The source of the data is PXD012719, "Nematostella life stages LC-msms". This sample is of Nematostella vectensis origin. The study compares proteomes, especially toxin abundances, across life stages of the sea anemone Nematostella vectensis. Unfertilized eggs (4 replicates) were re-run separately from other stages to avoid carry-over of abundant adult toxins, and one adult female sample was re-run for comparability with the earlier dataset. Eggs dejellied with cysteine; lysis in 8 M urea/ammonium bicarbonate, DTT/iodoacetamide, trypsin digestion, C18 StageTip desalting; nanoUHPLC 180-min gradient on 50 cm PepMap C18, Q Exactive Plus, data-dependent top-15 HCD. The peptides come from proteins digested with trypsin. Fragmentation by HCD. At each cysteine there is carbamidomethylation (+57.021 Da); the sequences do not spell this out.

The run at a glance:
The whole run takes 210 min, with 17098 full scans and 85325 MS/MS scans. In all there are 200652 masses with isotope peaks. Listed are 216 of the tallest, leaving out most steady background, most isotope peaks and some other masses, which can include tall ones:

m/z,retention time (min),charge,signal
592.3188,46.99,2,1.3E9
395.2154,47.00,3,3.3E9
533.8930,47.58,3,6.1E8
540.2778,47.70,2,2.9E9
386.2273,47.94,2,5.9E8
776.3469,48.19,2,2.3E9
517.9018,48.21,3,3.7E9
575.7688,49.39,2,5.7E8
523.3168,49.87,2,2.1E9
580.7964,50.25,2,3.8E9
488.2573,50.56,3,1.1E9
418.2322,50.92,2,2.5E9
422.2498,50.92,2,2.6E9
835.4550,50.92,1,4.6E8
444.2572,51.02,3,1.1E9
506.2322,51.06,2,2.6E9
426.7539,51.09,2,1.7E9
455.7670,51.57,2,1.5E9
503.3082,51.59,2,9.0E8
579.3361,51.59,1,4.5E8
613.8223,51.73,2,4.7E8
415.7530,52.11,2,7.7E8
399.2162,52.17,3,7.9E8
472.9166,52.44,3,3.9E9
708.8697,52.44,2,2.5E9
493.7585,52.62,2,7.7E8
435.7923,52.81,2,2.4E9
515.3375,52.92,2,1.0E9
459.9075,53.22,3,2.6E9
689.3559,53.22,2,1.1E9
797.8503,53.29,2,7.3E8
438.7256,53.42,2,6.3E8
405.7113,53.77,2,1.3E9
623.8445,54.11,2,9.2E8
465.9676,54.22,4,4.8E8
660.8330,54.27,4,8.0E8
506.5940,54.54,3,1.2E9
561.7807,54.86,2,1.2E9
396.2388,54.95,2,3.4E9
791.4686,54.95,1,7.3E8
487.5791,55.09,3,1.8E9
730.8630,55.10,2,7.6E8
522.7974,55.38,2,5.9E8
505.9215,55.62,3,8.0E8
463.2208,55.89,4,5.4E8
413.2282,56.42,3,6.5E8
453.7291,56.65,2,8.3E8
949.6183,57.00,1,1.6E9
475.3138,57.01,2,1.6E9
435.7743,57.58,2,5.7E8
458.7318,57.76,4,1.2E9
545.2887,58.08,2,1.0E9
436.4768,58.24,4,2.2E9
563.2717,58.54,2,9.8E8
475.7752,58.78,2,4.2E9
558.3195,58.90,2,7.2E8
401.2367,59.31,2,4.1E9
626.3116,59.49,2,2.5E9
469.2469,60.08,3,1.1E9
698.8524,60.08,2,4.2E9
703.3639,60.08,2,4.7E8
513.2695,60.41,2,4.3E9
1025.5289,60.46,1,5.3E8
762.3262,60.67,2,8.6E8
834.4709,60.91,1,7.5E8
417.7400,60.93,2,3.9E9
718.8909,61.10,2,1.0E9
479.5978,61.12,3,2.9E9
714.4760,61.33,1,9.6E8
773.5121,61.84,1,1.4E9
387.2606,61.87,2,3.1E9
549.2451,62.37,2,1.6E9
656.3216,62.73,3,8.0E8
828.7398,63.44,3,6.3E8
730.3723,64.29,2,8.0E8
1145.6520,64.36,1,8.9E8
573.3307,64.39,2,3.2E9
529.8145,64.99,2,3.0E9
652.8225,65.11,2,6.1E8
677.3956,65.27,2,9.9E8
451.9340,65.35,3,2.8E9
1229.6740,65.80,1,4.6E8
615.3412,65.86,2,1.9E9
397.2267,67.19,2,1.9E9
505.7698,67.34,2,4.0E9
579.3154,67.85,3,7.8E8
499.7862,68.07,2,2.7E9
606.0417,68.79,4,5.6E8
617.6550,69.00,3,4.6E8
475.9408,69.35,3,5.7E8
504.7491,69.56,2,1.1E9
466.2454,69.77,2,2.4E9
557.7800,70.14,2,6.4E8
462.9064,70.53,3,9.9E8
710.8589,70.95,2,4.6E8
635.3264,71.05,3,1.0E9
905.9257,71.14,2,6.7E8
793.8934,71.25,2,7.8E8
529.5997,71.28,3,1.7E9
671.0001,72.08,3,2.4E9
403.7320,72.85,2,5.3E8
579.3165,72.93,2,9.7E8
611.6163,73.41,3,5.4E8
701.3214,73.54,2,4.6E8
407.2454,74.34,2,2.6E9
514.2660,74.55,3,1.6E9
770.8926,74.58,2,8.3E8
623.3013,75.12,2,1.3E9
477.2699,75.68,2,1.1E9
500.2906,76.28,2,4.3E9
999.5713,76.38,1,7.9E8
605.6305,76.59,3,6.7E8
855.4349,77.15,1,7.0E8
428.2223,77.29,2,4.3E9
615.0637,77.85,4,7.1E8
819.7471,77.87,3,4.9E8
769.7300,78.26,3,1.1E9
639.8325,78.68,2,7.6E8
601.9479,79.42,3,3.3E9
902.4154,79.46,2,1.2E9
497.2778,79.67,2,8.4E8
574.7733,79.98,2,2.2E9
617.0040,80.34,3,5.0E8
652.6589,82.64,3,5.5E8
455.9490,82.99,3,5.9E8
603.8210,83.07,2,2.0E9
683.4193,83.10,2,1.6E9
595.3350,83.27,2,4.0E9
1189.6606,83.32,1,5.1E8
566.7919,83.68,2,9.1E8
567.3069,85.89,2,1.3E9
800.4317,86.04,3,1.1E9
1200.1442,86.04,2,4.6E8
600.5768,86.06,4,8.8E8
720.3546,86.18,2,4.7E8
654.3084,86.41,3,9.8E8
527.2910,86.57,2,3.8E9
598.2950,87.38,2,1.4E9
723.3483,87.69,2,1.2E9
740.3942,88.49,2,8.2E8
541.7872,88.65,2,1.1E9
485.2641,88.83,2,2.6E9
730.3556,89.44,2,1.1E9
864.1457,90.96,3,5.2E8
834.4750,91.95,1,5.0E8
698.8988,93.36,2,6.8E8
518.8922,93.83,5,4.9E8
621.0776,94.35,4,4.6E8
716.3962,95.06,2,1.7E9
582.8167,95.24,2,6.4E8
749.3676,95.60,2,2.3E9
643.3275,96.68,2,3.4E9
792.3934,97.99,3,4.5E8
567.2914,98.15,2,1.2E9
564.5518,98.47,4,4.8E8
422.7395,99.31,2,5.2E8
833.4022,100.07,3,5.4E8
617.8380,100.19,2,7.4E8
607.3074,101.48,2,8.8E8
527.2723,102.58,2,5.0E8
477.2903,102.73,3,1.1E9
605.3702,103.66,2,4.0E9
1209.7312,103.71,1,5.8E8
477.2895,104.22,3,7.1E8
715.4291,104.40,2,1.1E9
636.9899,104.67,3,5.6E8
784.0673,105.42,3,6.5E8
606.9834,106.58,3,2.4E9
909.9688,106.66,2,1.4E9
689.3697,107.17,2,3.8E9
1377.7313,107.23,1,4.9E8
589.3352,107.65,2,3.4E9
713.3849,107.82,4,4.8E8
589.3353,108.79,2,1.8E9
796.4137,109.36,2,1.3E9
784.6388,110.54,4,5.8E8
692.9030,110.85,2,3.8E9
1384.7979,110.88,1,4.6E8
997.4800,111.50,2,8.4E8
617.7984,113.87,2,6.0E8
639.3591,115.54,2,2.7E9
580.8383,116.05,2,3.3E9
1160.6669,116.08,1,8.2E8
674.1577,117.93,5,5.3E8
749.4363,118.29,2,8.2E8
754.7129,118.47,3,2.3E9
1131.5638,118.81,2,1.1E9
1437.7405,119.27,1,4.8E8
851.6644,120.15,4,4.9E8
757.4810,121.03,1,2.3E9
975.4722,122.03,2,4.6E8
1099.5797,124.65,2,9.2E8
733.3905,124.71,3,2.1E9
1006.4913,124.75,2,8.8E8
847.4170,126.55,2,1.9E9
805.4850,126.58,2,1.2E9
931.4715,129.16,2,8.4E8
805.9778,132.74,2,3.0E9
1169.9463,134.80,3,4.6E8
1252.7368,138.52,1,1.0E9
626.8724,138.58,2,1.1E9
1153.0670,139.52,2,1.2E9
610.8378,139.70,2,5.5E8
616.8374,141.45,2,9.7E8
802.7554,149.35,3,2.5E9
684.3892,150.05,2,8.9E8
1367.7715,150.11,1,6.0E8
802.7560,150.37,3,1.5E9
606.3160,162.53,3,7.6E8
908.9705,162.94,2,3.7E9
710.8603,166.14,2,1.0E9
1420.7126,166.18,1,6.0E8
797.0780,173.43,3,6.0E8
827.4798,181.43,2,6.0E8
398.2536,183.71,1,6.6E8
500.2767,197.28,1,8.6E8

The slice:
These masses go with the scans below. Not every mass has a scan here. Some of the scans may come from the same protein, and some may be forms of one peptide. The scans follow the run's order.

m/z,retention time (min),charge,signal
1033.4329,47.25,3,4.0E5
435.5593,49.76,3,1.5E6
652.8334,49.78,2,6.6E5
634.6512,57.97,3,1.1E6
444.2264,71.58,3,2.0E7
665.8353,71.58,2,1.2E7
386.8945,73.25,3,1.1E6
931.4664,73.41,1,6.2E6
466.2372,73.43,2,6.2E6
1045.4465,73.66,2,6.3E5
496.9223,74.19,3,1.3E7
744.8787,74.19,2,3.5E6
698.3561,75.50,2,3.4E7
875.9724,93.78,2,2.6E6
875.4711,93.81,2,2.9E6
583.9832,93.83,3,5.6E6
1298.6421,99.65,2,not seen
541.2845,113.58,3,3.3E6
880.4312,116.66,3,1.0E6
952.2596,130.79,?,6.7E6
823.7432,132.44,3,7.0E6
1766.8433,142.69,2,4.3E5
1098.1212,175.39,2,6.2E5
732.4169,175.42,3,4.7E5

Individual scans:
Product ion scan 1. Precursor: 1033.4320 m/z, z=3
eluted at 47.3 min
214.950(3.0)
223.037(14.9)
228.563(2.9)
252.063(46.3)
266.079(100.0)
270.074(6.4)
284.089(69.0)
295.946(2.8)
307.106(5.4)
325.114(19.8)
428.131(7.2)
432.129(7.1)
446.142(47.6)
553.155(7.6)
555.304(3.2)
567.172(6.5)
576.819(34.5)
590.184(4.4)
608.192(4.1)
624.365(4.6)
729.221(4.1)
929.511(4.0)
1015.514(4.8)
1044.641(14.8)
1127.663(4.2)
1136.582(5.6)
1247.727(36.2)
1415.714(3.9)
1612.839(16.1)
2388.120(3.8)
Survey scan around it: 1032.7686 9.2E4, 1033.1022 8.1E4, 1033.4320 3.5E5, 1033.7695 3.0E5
Sequence: unknown

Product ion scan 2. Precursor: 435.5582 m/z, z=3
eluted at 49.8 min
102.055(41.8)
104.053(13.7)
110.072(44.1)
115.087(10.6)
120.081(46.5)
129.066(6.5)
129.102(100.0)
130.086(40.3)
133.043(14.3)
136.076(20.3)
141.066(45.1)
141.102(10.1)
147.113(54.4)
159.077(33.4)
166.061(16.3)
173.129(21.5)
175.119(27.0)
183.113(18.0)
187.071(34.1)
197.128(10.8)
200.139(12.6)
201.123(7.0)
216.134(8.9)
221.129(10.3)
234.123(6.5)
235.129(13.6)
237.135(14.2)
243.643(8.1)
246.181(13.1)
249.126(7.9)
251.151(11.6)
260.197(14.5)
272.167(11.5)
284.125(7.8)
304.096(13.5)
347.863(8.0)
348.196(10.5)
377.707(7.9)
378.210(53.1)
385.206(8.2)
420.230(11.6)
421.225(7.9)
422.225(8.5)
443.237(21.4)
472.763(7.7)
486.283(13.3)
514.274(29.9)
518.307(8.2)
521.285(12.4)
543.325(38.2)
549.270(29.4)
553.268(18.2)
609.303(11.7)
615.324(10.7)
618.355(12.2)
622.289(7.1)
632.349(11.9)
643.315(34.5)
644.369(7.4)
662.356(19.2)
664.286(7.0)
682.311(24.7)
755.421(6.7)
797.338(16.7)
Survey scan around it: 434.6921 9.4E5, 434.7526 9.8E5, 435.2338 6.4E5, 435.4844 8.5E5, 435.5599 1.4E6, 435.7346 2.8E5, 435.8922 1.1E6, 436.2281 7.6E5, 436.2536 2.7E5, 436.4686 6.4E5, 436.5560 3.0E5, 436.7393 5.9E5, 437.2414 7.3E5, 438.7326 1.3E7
Sequence: ARTNAEIDGMVK - 0.99
From: Dihydrolipoyl dehydrogenase (NEMVEDRAFT_v1g177276, A7RFT6)
Peaks accounted for: y(1) 147.11; y(2) 246.18; y(5) 549.27; y(6) 662.36; b(4) 443.24; b(5) 514.27; b(6) 643.32; y(1)-H2O 129.10; y(1)-NH3 130.09; b(5)-NH3^2 249.13; a(6) 615.32; int(DGM) 304.10; imm E 102.06; imm M 104.05

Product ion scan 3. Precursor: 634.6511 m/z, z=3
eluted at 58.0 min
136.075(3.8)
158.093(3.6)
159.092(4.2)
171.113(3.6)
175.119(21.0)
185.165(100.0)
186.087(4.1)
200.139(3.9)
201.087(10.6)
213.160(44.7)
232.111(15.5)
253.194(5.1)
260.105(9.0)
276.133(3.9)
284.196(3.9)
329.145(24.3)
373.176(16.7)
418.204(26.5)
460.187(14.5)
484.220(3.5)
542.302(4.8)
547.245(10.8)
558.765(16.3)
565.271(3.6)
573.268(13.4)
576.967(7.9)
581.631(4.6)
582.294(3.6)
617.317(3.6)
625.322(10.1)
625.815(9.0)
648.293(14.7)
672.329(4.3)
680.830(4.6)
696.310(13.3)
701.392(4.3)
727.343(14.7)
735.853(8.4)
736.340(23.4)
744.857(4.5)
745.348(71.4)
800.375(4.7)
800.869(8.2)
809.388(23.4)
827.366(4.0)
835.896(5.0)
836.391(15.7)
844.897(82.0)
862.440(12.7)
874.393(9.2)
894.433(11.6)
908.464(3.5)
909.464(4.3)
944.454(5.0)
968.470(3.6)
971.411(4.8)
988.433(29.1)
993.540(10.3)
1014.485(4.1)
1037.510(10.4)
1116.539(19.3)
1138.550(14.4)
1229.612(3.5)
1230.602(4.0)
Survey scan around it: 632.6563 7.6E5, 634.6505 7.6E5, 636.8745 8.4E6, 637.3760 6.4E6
Sequence: LVAEQMIKNEPTEGGER at M+1 - 0.99
From: 3-hydroxyacyl-CoA dehydrogenase type-2 (NEMVEDRAFT_v1g163220, A7RVM2)
Peaks accounted for: y(1) 175.12; y(4) 418.20; y(5) 547.25; y(6) 648.29; y(7) 745.35; y(7)^2 373.18; y(8) 874.39; y(9) 988.43; y(10) 1116.54; y(10)^2 558.77; y(11) 1229.61; y(12)^2 680.83; y(13)^2 744.86; y(14)^2 809.39; y(15)^2 844.90; y(16)^2 894.43; b(2) 213.16; b(3) 284.20; b(6) 672.33; y(1)-NH3 158.09; y(7)-H2O 727.34; y(9)-NH3 971.41; y(13)-H2O^2 735.85; y(13)-NH3^2 736.34; y(14)-H2O^2 800.38; y(14)-NH3^2 800.87; y(15)-H2O^2 835.90; y(15)-NH3^2 836.39; a(2) 185.17; int(VA) 171.11; int(AE) 201.09; int(QM-CO) 232.11; int(QM) 260.11; int(AEQ) 329.15; int(AEQM) 460.19

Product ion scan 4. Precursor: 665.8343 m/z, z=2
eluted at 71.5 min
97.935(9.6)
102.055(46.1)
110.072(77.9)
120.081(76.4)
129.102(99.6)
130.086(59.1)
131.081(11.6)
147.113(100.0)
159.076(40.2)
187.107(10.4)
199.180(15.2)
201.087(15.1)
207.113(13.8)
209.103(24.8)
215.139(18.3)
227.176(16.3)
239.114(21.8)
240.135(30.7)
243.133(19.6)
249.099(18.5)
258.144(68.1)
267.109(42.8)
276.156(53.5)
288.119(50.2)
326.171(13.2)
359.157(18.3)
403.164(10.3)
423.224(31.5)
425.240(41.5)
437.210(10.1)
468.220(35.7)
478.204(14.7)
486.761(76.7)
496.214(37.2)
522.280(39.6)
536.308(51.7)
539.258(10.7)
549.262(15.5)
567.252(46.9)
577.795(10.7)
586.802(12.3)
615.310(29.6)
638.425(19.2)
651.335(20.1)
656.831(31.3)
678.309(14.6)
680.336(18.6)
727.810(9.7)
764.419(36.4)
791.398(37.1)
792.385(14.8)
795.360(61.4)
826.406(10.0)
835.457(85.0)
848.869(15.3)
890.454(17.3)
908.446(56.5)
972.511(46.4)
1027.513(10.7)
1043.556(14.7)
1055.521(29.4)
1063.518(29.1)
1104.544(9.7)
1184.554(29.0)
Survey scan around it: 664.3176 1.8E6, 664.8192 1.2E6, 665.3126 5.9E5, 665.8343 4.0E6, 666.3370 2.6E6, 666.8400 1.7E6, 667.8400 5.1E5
Sequence: TGEAHALDLFEK - 0.99
From: 3-hydroxyacyl-CoA dehydrogenase type-2 (NEMVEDRAFT_v1g163220, A7RVM2)
Peaks accounted for: y(1) 147.11; y(2) 276.16; y(3) 423.22; y(4) 536.31; y(5) 651.34; y(6) 764.42; y(7) 835.46; y(8) 972.51; y(8)^2 486.76; y(9) 1043.56; y(9)^2 522.28; y(10)^2 586.80; y(11)^2 615.31; b(2) 159.08; b(3) 288.12; b(4) 359.16; b(5) 496.21; b(6) 567.25; b(7) 680.34; b(8) 795.36; b(9) 908.45; b(10) 1055.52; b(11) 1184.55; y(1)-H2O 129.10; y(1)-NH3 130.09; y(2)-H2O 258.14; y(10)-H2O^2 577.80; b(5)-H2O 478.20; a(2) 131.08; a(5) 468.22; a(6) 539.26; precursor-H2O^2 656.83; int(EA) 201.09; int(AH) 209.10; imm E 102.06; imm H 110.07; imm F 120.08

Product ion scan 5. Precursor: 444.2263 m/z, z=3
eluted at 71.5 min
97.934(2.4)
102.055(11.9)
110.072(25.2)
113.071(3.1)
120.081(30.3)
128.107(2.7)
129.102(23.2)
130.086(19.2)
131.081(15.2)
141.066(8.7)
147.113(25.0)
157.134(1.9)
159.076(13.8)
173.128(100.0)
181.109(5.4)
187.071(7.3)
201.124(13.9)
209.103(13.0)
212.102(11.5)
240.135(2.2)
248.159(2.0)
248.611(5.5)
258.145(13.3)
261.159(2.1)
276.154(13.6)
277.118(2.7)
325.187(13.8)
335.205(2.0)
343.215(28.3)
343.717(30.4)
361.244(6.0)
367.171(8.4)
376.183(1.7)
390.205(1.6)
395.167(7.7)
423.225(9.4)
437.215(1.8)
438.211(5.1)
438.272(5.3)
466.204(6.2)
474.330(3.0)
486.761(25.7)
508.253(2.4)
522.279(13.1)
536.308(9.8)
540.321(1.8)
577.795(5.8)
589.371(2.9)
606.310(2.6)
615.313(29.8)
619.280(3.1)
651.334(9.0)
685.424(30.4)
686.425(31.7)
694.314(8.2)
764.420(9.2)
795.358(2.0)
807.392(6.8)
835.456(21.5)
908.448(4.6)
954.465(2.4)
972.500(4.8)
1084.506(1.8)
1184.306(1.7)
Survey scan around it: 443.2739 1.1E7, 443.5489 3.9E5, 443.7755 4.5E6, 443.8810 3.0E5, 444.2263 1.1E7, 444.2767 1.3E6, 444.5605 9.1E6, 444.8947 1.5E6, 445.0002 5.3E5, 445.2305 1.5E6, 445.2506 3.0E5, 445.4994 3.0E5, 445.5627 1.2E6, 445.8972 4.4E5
Same neutral mass as scan 4, at another charge and at about the same time. The peaks in common include scan 4's y(3), y(4), y(5), y(6), y(7), y(8)^2, y(9)^2 and y(11)^2.
Sequence: TGEAHALDLFEK - 0.99
From: 3-hydroxyacyl-CoA dehydrogenase type-2 (NEMVEDRAFT_v1g163220, A7RVM2)
Peaks accounted for: y(1) 147.11; y(2) 276.15; y(3) 423.23; y(4) 536.31; y(5) 651.33; y(6) 764.42; y(7) 835.46; y(8)^2 486.76; y(9)^2 522.28; y(11)^2 615.31; b(2) 159.08; b(5)^2 248.61; b(8) 795.36; b(9) 908.45; y(1)-H2O 129.10; y(1)-NH3 130.09; y(2)-H2O 258.15; y(10)-H2O^2 577.80; y(11)-H2O^2 606.31; b(2)-H2O 141.07; a(2) 131.08; int(AH-CO) 181.11; int(GE) 187.07; int(AH) 209.10; int(LF) 261.16; int(FE) 277.12; int(DLF) 376.18; int(LFE) 390.21; int(GEAH) 395.17; int(HALD) 437.22; imm E 102.06; imm H 110.07; imm F 120.08

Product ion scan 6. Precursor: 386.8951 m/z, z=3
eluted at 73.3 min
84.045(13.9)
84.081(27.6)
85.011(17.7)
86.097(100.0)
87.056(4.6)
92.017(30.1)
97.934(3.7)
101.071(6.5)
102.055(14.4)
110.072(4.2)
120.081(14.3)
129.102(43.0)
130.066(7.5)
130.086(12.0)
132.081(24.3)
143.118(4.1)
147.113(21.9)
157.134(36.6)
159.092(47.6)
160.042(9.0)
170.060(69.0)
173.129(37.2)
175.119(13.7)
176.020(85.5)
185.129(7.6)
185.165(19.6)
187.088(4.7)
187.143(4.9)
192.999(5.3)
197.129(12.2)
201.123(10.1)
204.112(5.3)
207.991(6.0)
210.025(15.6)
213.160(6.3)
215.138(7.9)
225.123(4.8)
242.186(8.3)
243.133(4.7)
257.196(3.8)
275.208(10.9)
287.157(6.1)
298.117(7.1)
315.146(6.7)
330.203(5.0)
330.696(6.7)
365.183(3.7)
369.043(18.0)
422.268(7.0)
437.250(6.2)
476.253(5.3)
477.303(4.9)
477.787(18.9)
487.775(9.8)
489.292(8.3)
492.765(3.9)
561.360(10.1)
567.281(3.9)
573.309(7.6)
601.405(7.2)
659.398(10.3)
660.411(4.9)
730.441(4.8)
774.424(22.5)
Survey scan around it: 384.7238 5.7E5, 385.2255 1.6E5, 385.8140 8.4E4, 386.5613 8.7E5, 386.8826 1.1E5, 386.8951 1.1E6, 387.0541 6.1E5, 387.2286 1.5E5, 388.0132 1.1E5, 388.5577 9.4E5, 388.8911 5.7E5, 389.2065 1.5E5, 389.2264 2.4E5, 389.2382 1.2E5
Sequence: WQLENVLKK at M+1 - 0.90 / ALTVDGIWKR - 0.10
Another sequence also explains some of the peaks.
From: ABC1 atypical kinase-like domain-containing protein (NEMVEDRAFT_v1g110027, A7S9I4)
Fragments explained for the first candidate: y(1) 147.11; y(2) 275.21; y(5) 601.41; y(6) 730.44; y(7)^2 422.27; b(2) 315.15; y(1)-H2O 129.10; y(1)-NH3 130.09; y(2)-H2O 257.20; y(8)-NH3^2 477.79; b(2)-NH3 298.12; imm E-H2O 84.05; imm K-NH3 84.08; imm L/I 86.10; imm N 87.06; imm Q 101.07; imm E 102.06; imm W 159.09

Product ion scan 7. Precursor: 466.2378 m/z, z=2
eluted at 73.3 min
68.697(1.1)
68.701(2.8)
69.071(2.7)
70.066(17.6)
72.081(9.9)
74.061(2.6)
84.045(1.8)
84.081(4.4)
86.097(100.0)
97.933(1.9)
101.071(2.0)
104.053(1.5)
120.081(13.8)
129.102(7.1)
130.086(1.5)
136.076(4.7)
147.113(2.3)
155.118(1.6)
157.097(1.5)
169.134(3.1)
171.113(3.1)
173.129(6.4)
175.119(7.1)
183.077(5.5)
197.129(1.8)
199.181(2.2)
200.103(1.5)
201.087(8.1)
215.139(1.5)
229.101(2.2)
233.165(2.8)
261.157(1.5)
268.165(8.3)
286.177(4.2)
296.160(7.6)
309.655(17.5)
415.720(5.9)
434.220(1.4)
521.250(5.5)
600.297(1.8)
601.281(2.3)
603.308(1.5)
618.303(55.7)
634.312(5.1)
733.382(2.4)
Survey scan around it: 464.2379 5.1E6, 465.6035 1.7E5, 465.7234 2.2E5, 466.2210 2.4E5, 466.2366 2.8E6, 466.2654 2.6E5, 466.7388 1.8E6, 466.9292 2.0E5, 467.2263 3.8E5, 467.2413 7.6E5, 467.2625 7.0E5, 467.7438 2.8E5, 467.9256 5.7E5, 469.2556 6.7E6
Sequence: [Acetyl]-ASIPSMQR - 0.99
From: 3-hydroxyacyl-CoA dehydrogenase type-2 (NEMVEDRAFT_v1g163220, A7RVM2)
Peaks accounted for: y(1) 175.12; y(3) 434.22; y(4) 521.25; y(5) 618.30; y(5)^2 309.66; b(2) 201.09; y(5)-H2O 600.30; y(5)-NH3 601.28; b(2)-H2O 183.08; b(3)-H2O 296.16; a(3) 286.18; imm P 70.07; imm Q-NH3 84.05; imm L/I 86.10; imm Q 101.07; imm M 104.05

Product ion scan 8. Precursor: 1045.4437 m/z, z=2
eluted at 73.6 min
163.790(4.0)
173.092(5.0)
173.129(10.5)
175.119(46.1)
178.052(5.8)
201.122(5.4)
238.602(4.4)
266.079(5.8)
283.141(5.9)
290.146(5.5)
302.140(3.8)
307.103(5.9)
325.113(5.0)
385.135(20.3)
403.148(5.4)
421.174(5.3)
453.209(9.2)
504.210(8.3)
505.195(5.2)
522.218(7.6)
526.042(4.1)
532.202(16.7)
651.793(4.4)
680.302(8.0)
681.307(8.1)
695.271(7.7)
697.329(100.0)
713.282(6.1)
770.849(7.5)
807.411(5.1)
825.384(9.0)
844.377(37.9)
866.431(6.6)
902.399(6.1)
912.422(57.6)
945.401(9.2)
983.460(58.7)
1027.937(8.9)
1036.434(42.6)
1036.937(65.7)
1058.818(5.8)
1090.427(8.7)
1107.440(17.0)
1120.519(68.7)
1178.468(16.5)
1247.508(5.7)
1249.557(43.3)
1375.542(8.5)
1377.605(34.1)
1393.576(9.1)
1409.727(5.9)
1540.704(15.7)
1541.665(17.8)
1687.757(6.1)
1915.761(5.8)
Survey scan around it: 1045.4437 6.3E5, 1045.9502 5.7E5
Sequence: EASDFYQEHASQPFYDR - 0.99
From: DM10 domain-containing protein (NEMVEDRAFT_v1g125694, A7SP47)
Peaks accounted for: y(1) 175.12; y(2) 290.15; y(3) 453.21; y(5) 697.33; y(6) 825.38; y(7) 912.42; y(8) 983.46; y(9) 1120.52; y(10) 1249.56; y(11) 1377.61; y(12) 1540.70; y(12)^2 770.85; y(13) 1687.76; y(13)^2 844.38; y(15)^2 945.40; b(4) 403.15; b(6) 713.28; b(9) 1107.44; b(10) 1178.47; b(12) 1393.58; b(16) 1915.76; y(5)-NH3 680.30; b(4)-H2O 385.14; b(5)-H2O 532.20; b(6)-H2O 695.27; b(9)-NH3 1090.43; b(11)-H2O 1247.51; b(12)-H2O 1375.54; a(2) 173.09; precursor-H2O^2 1036.43; precursor-NH3^2 1036.94; int(YQE) 421.17

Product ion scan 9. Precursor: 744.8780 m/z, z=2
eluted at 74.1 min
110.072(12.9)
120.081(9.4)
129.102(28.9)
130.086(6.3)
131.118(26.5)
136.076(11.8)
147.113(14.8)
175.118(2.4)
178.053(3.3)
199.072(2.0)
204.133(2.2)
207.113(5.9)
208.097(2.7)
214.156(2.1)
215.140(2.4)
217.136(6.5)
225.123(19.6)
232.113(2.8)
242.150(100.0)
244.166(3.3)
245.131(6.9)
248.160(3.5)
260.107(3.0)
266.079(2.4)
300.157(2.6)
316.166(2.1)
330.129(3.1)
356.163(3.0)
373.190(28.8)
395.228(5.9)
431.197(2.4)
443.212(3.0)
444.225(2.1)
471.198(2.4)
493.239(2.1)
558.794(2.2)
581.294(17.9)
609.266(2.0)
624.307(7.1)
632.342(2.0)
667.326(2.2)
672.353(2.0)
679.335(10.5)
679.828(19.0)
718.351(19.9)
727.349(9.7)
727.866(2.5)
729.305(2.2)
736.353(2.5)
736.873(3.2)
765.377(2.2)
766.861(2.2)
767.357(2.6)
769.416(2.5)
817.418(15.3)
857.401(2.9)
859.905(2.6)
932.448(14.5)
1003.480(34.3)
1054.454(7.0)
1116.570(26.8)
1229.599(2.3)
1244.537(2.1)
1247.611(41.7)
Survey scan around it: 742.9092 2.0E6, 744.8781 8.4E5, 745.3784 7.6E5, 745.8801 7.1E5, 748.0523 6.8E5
Sequence: IQMLADVHGEFTK - 0.99
From: Peroxiredoxin-5 (NEMVEDRAFT_v1g211830, A7SG98)
Peaks accounted for: y(1) 147.11; y(2) 248.16; y(3) 395.23; y(5) 581.29; y(6) 718.35; y(7) 817.42; y(8) 932.45; y(9) 1003.48; y(10) 1116.57; y(11) 1247.61; y(11)^2 624.31; b(2) 242.15; b(3) 373.19; y(1)-H2O 129.10; y(1)-NH3 130.09; y(9)-H2O^2 493.24; y(11)-H2O 1229.60; y(12)-H2O^2 679.34; y(12)-NH3^2 679.83; b(2)-NH3 225.12; b(3)-NH3 356.16; a(2) 214.16; int(ML-CO) 217.14; int(QM-CO) 232.11; int(ML) 245.13; int(QM) 260.11; int(LAD) 300.16; int(MLA) 316.17; int(MLAD) 431.20; int(QMLA) 444.23; int(HGEF) 471.20; imm H 110.07; imm F 120.08

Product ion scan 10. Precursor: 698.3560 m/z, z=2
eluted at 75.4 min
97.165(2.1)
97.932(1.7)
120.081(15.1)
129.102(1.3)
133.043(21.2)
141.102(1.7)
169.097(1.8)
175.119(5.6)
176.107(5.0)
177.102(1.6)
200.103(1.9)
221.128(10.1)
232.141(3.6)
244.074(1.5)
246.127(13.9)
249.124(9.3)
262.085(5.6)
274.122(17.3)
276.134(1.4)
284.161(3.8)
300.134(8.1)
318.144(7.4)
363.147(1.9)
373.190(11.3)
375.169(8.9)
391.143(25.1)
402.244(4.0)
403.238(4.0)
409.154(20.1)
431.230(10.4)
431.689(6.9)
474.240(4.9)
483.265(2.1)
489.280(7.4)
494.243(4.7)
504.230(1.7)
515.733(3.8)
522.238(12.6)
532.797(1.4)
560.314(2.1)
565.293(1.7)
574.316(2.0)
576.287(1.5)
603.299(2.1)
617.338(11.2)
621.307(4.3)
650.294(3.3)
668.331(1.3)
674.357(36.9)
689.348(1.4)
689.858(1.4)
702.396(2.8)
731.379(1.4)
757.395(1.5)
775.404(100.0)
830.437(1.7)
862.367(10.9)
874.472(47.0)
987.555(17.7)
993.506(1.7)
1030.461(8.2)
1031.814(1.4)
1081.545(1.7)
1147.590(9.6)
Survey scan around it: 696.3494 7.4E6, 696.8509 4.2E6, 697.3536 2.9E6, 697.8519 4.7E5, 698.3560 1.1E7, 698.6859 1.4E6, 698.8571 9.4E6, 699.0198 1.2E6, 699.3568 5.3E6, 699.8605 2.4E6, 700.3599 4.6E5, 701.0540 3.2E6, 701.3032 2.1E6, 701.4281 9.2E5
Sequence: FTCLVTGGASGLGR - 0.99
From: 3-hydroxyacyl-CoA dehydrogenase type-2 (NEMVEDRAFT_v1g163220, A7RVM2)
Peaks accounted for: y(1) 175.12; y(2) 232.14; y(4) 402.24; y(5) 489.28; y(6) 560.31; y(7) 617.34; y(8) 674.36; y(9) 775.40; y(10) 874.47; y(11) 987.56; y(12) 1147.59; b(2) 249.12; b(3) 409.15; b(4) 522.24; b(5) 621.31; y(9)-H2O 757.40; y(12)-H2O^2 565.29; b(3)-H2O 391.14; b(4)-H2O 504.23; b(5)-H2O 603.30; a(2) 221.13; a(4) 494.24; precursor-H2O^2 689.35; int(TC-H2O) 244.07; int(CL-CO) 246.13; int(TC) 262.09; int(CL) 274.12; int(CLV) 373.19; int(TCL) 375.17; int(TCLV) 474.24; imm F 120.08; imm C(cam) 133.04

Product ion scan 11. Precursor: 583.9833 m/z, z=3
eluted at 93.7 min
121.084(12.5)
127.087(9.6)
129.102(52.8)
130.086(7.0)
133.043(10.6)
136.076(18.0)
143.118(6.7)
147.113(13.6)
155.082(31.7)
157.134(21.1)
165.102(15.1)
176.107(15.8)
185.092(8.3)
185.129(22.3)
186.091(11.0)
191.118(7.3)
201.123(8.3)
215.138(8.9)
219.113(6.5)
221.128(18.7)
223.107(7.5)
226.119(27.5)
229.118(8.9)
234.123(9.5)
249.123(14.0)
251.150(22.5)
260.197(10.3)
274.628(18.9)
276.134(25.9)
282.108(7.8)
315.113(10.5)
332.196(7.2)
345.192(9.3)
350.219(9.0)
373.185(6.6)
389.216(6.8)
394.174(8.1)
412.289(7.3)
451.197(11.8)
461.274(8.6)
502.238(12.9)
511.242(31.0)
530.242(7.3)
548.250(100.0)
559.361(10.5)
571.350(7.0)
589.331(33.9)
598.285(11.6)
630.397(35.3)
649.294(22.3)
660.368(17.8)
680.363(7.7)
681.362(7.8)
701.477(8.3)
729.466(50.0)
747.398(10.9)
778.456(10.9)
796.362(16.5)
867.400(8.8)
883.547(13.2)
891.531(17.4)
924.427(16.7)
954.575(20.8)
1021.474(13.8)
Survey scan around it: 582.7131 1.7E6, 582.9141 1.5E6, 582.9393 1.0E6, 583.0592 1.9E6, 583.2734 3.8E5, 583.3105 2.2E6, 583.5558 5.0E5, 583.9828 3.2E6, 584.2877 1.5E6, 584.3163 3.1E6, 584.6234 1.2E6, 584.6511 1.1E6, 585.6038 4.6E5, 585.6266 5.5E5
Sequence: KGILFAVPGAFTPGCSK - 0.99
From: Peroxiredoxin-5 (NEMVEDRAFT_v1g211830, A7SG98)
Peaks accounted for: y(1) 147.11; y(3) 394.17; y(4) 451.20; y(5) 548.25; y(5)^2 274.63; y(6) 649.29; y(7) 796.36; y(8) 867.40; y(9) 924.43; y(10) 1021.47; y(10)^2 511.24; b(4) 412.29; b(5) 559.36; b(6) 630.40; b(7) 729.47; b(9) 883.55; b(10) 954.58; y(1)-H2O 129.10; y(1)-NH3 130.09; y(5)-H2O 530.24; y(10)-H2O^2 502.24; int(PG-CO) 127.09; int(PG) 155.08; int(FA-CO) 191.12; int(FA) 219.11; int(FT-CO) 221.13; int(PGA) 226.12; int(FT) 249.12; int(GAF) 276.13; int(PGC) 315.11; int(LFA) 332.20; int(PGAF) 373.19; imm C(cam) 133.04

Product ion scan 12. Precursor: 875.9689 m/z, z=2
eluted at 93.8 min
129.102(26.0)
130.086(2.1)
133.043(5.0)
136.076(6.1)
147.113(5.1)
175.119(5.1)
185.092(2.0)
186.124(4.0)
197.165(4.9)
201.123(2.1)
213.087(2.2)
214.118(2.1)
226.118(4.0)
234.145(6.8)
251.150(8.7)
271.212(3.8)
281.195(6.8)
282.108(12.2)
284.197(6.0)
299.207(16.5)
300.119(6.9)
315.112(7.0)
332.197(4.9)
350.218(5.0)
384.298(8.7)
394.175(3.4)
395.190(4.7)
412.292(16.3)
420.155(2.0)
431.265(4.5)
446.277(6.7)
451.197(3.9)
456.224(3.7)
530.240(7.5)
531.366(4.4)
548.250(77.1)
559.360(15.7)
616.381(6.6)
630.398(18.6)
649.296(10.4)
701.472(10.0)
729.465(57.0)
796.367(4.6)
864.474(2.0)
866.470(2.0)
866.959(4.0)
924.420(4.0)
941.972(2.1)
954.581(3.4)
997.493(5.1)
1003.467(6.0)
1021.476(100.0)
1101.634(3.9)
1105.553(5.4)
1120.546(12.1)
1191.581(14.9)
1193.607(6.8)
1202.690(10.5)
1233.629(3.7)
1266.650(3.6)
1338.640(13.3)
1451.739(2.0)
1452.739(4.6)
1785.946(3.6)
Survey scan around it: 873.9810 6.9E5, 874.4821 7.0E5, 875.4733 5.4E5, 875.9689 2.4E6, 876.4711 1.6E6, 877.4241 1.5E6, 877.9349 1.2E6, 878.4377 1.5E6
Sequence: KGILFAVPGAFTPGCSK at M+1 - 0.99
From: Peroxiredoxin-5 (NEMVEDRAFT_v1g211830, A7SG98)
Peaks accounted for: y(1) 147.11; y(2) 234.15; y(3) 394.18; y(4) 451.20; y(5) 548.25; y(6) 649.30; y(7) 796.37; y(9) 924.42; y(10) 1021.48; y(11) 1120.55; y(12) 1191.58; y(13) 1338.64; y(14) 1451.74; b(2) 186.12; b(3) 299.21; b(4) 412.29; b(5) 559.36; b(6) 630.40; b(7) 729.47; b(10) 954.58; b(12) 1202.69; y(1)-H2O 129.10; y(1)-NH3 130.09; y(5)-H2O 530.24; y(10)-H2O 1003.47; b(3)-H2O 281.20; a(3) 271.21; a(4) 384.30; a(5) 531.37; a(7) 701.47; precursor-H2O^2 866.47; precursor-NH3^2 866.96; int(PGA) 226.12; int(GIL) 284.20; int(PGC) 315.11; int(LFA) 332.20; int(GILF) 431.27; imm C(cam) 133.04; y(14) isotope 1452.74

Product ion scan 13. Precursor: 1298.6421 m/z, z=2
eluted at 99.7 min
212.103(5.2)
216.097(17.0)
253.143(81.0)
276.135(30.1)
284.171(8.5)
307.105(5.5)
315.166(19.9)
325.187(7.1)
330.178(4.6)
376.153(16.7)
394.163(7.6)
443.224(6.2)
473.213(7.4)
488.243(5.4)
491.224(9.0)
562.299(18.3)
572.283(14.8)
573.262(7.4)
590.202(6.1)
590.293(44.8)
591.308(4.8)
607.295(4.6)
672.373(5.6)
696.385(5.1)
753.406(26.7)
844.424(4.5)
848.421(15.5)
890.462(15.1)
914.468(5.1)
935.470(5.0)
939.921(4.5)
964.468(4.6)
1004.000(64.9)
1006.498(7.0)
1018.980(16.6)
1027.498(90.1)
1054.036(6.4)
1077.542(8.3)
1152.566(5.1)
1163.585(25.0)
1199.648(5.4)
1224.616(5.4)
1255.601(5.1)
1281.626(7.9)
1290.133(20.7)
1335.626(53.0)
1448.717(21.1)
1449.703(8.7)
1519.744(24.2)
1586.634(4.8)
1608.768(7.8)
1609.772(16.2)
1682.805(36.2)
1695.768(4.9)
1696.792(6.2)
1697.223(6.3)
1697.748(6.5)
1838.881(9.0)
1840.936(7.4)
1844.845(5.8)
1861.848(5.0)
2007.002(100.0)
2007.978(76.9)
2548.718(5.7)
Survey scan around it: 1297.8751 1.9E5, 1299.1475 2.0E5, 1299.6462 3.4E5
Sequence: FQTNVPNIYAIGDCIHGPMLAHK - 0.99
From: Dihydrolipoyl dehydrogenase (NEMVEDRAFT_v1g177276, A7RFT6)
Peaks accounted for: y(2) 284.17; y(6) 696.39; y(7) 753.41; y(8) 890.46; y(10) 1163.59; y(12) 1335.63; y(13) 1448.72; y(14) 1519.74; y(15) 1682.81; y(18) 2007.00; y(18)^2 1004.00; b(2) 276.14; b(4) 491.22; b(5) 590.29; b(8) 914.47; b(9) 1077.54; y(21)-NH3^2 1152.57; b(4)-H2O 473.21; b(5)-H2O 572.28; b(5)-NH3 573.26; a(5) 562.30; precursor-NH3^2 1290.13; int(PN) 212.10; int(TN) 216.10; int(TNV) 315.17; int(PNI) 325.19; int(QTNV) 443.22; int(PNIYAI) 672.37

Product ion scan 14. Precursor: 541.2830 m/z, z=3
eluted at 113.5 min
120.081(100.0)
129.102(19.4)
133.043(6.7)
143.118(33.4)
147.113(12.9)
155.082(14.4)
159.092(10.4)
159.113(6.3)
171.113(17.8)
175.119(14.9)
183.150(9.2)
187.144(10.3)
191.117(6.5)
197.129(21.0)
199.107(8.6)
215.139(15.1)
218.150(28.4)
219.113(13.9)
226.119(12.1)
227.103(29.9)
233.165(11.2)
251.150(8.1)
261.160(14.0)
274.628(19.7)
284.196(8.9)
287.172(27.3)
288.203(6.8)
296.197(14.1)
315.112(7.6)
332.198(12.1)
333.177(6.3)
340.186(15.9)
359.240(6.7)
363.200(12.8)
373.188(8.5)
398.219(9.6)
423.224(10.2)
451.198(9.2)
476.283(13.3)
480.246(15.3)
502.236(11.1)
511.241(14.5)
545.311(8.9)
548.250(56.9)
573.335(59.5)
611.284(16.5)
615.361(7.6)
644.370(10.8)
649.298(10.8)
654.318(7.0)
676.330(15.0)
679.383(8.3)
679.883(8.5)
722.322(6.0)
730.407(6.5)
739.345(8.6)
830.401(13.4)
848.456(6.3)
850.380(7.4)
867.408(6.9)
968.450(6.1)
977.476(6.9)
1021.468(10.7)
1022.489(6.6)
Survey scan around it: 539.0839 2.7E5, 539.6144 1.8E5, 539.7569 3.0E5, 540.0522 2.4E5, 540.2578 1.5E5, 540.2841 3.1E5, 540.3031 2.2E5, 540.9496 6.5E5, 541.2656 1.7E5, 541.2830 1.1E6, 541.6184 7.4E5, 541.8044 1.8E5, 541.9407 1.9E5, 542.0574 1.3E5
Relative to scan 11, the neutral mass is about 128.10 Da lighter. Recurring here: that scan's y(1), y(4), y(5), y(5)^2, y(6), y(8), y(10) and y(10)^2. Moved by the same mass: that scan's b(4) to 284.20 (b(3) here).
Sequence: GILFAVPGAFTPGCSK - 0.95
From: Peroxiredoxin-5 (NEMVEDRAFT_v1g211830, A7SG98)
Peaks accounted for: y(1) 147.11; y(4) 451.20; y(5) 548.25; y(5)^2 274.63; y(6) 649.30; y(8) 867.41; y(10) 1021.47; y(10)^2 511.24; b(2) 171.11; b(3) 284.20; y(1)-H2O 129.10; y(8)-NH3 850.38; y(10)-H2O^2 502.24; a(2) 143.12; int(PGA) 226.12; int(PGC) 315.11; int(LFA) 332.20; int(PGAF) 373.19; imm F 120.08; imm C(cam) 133.04

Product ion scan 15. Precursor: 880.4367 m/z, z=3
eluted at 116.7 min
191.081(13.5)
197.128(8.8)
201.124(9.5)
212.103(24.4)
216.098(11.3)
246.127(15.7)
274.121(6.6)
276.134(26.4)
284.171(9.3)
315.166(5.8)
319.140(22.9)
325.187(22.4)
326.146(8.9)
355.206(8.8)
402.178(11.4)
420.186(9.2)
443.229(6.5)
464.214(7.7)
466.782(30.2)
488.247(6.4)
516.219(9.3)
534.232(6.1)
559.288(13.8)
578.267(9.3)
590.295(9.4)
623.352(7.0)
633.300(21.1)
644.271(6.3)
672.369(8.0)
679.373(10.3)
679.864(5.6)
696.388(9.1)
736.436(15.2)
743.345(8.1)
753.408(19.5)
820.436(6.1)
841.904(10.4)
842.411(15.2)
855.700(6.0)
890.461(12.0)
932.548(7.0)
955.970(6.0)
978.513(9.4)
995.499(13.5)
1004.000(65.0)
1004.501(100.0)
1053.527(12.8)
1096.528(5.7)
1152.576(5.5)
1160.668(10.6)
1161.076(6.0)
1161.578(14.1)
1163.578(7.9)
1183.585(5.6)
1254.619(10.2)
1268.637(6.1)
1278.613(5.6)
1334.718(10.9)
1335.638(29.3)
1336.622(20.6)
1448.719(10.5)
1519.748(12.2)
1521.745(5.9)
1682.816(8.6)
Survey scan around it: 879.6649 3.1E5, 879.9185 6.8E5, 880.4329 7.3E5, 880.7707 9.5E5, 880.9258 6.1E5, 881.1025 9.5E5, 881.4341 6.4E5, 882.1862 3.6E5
Compared with scan 13, this peptide measures about 43.02 Da heavier. Shared peaks include scan 13's y(7), y(8), y(10), y(12), y(13), y(14), y(15) and y(18)^2. Moved by the same mass: scan 13's b(4) to 534.23, b(5) to 633.30.
Sequence: [Carbamyl]-FQTNVPNIYAIGDCIHGPMLAHK - 0.90
From: Dihydrolipoyl dehydrogenase (NEMVEDRAFT_v1g177276, A7RFT6)
Peaks accounted for: y(2) 284.17; y(3) 355.21; y(6) 696.39; y(7) 753.41; y(8) 890.46; y(10) 1163.58; y(11) 1278.61; y(12) 1335.64; y(13) 1448.72; y(14) 1519.75; y(15) 1682.82; y(15)^2 841.90; y(18)^2 1004.00; y(19)^2 1053.53; y(21)^2 1161.08; b(1) 191.08; b(2) 319.14; b(3) 420.19; b(4) 534.23; b(5) 633.30; y(18)-NH3^2 995.50; y(21)-NH3^2 1152.58; b(3)-H2O 402.18; b(4)-H2O 516.22; int(VP) 197.13; int(PN) 212.10; int(TN) 216.10; int(CI-CO) 246.13; int(CI) 274.12; int(TNV) 315.17; int(PNI) 325.19; int(PNIY) 488.25; int(PNIYA) 559.29; int(PNIYAI) 672.37; y(15)^2 isotope 842.41; y(18)^2 isotope 1004.50; y(21)^2 isotope 1161.58

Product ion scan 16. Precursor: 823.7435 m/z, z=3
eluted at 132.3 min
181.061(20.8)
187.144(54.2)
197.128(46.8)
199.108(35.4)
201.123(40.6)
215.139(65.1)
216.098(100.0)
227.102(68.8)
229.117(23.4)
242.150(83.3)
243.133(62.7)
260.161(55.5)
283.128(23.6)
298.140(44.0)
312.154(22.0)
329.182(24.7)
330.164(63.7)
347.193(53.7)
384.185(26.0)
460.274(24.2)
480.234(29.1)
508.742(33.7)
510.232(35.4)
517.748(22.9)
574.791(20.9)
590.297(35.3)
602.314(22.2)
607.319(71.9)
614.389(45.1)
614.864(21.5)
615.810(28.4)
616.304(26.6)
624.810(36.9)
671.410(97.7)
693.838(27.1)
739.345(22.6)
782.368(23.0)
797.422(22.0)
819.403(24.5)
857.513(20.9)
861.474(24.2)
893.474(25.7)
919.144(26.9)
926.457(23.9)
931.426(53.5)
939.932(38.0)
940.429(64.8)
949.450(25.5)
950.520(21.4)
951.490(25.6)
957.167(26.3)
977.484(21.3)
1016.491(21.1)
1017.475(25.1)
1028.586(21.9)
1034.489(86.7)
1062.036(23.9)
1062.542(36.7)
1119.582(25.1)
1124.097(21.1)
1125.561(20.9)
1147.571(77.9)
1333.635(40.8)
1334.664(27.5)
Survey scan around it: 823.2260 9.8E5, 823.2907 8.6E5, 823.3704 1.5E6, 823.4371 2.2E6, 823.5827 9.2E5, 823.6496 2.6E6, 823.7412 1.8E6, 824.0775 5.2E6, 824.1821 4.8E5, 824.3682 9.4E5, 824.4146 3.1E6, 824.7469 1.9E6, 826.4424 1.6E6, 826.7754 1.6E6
Sequence: QLHVEPDGTGLTCSLSNSILSQL - 0.90
From: Peroxiredoxin-5 (NEMVEDRAFT_v1g211830, A7SG98)
Peaks accounted for: y(2) 260.16; y(3) 347.19; y(4) 460.27; y(8) 861.47; b(2) 242.15; b(5) 607.32; b(7) 819.40; b(9) 977.48; b(10) 1034.49; b(10)^2 517.75; b(11) 1147.57; b(12)^2 624.81; b(20)^2 1062.04; y(2)-NH3 243.13; y(3)-H2O 329.18; y(3)-NH3 330.16; b(5)-NH3 590.30; b(9)-H2O^2 480.23; b(10)-H2O 1016.49; b(10)-NH3 1017.48; b(10)-H2O^2 508.74; b(12)-H2O^2 615.81; b(12)-NH3^2 616.30; b(14)-H2O^2 739.35; b(18)-H2O^2 939.93; b(18)-NH3^2 940.43; a(11) 1119.58; int(LT-CO) 187.14; int(LT-H2O) 197.13; int(EP-CO) 199.11; int(SL) 201.12; int(LT) 215.14; int(SQ) 216.10; int(EP) 227.10; int(VE) 229.12; b(20)^2 isotope 1062.54

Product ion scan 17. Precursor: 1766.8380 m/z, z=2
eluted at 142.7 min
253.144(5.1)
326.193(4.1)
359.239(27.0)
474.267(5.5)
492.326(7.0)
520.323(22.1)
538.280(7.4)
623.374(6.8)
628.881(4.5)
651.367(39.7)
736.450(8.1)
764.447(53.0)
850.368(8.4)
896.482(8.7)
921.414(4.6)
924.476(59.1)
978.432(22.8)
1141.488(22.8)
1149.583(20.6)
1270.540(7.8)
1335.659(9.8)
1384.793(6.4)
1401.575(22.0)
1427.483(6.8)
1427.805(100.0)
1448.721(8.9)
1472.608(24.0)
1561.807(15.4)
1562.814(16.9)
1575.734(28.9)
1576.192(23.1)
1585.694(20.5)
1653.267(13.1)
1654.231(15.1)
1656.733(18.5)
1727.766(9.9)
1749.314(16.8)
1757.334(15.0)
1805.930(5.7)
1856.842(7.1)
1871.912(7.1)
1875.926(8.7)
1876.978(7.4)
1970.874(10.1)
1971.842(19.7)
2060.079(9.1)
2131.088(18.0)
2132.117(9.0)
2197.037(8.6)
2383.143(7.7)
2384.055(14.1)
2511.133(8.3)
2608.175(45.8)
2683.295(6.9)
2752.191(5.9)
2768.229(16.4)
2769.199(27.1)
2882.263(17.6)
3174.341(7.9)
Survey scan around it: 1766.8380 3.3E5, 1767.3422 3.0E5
Sequence: LLGVHMICPGAGELINEAALAMEYGASCEDIAR at M+1 - 0.99
From: Dihydrolipoyl dehydrogenase (NEMVEDRAFT_v1g177276, A7RFT6)
Peaks accounted for: y(3) 359.24; y(4) 474.27; y(7) 850.37; y(8) 921.41; y(9) 978.43; y(10) 1141.49; y(11) 1270.54; y(12) 1401.58; y(13) 1472.61; y(14) 1585.69; y(15) 1656.73; y(16) 1727.77; y(17) 1856.84; y(18) 1970.87; y(20) 2197.04; y(24) 2511.13; y(25) 2608.18; y(26) 2768.23; y(31)^2 1653.27; b(5) 520.32; b(6) 651.37; b(7) 764.45; b(8) 924.48; b(11) 1149.58; b(13) 1335.66; b(14) 1448.72; b(15) 1561.81; b(18) 1875.93; b(20) 2060.08; b(21) 2131.09; a(5) 492.33; a(7) 736.45; a(8) 896.48; precursor-H2O^2 1757.33; b(15) isotope 1562.81

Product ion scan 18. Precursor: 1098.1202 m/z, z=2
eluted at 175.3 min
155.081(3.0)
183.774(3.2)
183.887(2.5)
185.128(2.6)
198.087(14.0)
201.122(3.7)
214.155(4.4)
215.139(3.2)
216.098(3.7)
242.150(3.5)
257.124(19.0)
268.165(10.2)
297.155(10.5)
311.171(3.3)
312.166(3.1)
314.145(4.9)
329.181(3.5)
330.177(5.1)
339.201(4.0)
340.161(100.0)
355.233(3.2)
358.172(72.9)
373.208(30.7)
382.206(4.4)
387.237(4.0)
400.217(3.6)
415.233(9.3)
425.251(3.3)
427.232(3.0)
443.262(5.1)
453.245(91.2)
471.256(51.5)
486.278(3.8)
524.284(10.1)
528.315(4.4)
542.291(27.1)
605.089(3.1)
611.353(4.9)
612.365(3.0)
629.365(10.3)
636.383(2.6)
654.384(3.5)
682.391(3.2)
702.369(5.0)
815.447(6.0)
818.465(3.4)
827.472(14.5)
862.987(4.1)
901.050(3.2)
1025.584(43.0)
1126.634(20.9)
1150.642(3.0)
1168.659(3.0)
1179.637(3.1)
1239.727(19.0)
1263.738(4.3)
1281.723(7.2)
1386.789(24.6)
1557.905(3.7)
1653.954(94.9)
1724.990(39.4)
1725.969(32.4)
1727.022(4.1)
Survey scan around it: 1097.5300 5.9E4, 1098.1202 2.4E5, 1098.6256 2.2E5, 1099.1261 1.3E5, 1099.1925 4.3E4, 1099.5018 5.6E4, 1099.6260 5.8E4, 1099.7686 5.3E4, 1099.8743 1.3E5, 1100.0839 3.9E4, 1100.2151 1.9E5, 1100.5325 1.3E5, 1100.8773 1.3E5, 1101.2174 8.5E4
Sequence: [Carbamyl]-VNTIAPGLFLTPLLESLPEK - 0.85
From: 3-hydroxyacyl-CoA dehydrogenase type-2 (NEMVEDRAFT_v1g163220, A7RVM2)
Peaks accounted for: y(3) 373.21; y(6) 702.37; y(7) 815.45; y(9) 1025.58; y(10) 1126.63; y(11) 1239.73; y(12) 1386.79; y(15) 1653.95; y(15)^2 827.47; y(16) 1724.99; y(16)^2 862.99; b(2) 257.12; b(3) 358.17; b(4) 471.26; b(5) 542.29; y(11)-H2O^2 611.35; y(15)-H2O^2 818.47; b(3)-H2O 340.16; b(4)-H2O 453.25; b(5)-H2O 524.28; a(3) 330.18; a(4) 443.26; int(PG) 155.08; int(IA) 185.13; int(NT-H2O) 198.09; int(SL) 201.12; int(TI) 215.14; int(NT) 216.10; int(PGL) 268.17; int(NTI-H2O) 311.17; int(NTI) 329.18; int(IAPG) 339.20; int(NTIA) 400.22; int(PGLF) 415.23; int(PGLFL) 528.32; int(PGLFLT) 629.37

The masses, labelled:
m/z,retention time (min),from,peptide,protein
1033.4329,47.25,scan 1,unassigned,-
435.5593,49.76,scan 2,ARTNAEIDGMVK,Dihydrolipoyl dehydrogenase (A7RFT6)
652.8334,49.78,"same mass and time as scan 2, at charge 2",ARTNAEIDGMVK,Dihydrolipoyl dehydrogenase (A7RFT6)
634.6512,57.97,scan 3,LVAEQMIKNEPTEGGER at M+1,3-hydroxyacyl-CoA dehydrogenase type-2 (A7RVM2)
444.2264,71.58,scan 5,TGEAHALDLFEK,3-hydroxyacyl-CoA dehydrogenase type-2 (A7RVM2)
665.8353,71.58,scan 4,TGEAHALDLFEK,3-hydroxyacyl-CoA dehydrogenase type-2 (A7RVM2)
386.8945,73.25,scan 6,WQLENVLKK at M+1,ABC1 atypical kinase-like domain-containing protein (A7S9I4)
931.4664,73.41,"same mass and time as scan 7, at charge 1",[Acetyl]-ASIPSMQR,3-hydroxyacyl-CoA dehydrogenase type-2 (A7RVM2)
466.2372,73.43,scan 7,[Acetyl]-ASIPSMQR,3-hydroxyacyl-CoA dehydrogenase type-2 (A7RVM2)
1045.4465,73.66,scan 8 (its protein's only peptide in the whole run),EASDFYQEHASQPFYDR,DM10 domain-containing protein (A7SP47) (rests on one peptide)
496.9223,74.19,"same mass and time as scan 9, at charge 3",IQMLADVHGEFTK,Peroxiredoxin-5 (A7SG98)
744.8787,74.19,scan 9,IQMLADVHGEFTK,Peroxiredoxin-5 (A7SG98)
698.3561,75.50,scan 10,FTCLVTGGASGLGR,3-hydroxyacyl-CoA dehydrogenase type-2 (A7RVM2)
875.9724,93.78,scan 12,KGILFAVPGAFTPGCSK at M+1,Peroxiredoxin-5 (A7SG98)
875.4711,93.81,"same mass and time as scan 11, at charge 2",KGILFAVPGAFTPGCSK,Peroxiredoxin-5 (A7SG98)
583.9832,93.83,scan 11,KGILFAVPGAFTPGCSK,Peroxiredoxin-5 (A7SG98)
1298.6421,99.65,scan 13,FQTNVPNIYAIGDCIHGPMLAHK,Dihydrolipoyl dehydrogenase (A7RFT6)
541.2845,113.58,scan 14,GILFAVPGAFTPGCSK,Peroxiredoxin-5 (A7SG98)
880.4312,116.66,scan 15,[Carbamyl]-FQTNVPNIYAIGDCIHGPMLAHK,Dihydrolipoyl dehydrogenase (A7RFT6)
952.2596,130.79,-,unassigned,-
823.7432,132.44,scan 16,QLHVEPDGTGLTCSLSNSILSQL,Peroxiredoxin-5 (A7SG98)
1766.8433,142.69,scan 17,LLGVHMICPGAGELINEAALAMEYGASCEDIAR at M+1,Dihydrolipoyl dehydrogenase (A7RFT6)
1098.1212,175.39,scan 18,[Carbamyl]-VNTIAPGLFLTPLLESLPEK,3-hydroxyacyl-CoA dehydrogenase type-2 (A7RVM2)
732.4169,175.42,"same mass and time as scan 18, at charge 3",[Carbamyl]-VNTIAPGLFLTPLLESLPEK,3-hydroxyacyl-CoA dehydrogenase type-2 (A7RVM2)

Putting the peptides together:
- Scans 2, 13, 15 and 17: 3 peptides of Dihydrolipoyl dehydrogenase (NEMVEDRAFT_v1g177276, A7RFT6). These scans cover residues 345-367, 431-442 and 452-484 of its 511 residues.
- Scans 3, 4, 5, 7, 10 and 18: 5 peptides of 3-hydroxyacyl-CoA dehydrogenase type-2 (NEMVEDRAFT_v1g163220, A7RVM2). These scans cover residues 2-23, 103-114, 129-145 and 191-210 of its 259 residues.
- Scans 9, 11, 12, 14 and 16: 4 peptides of Peroxiredoxin-5 (NEMVEDRAFT_v1g211830, A7SG98). These scans cover residues 33-49, 94-106 and 137-159 of its 159 residues.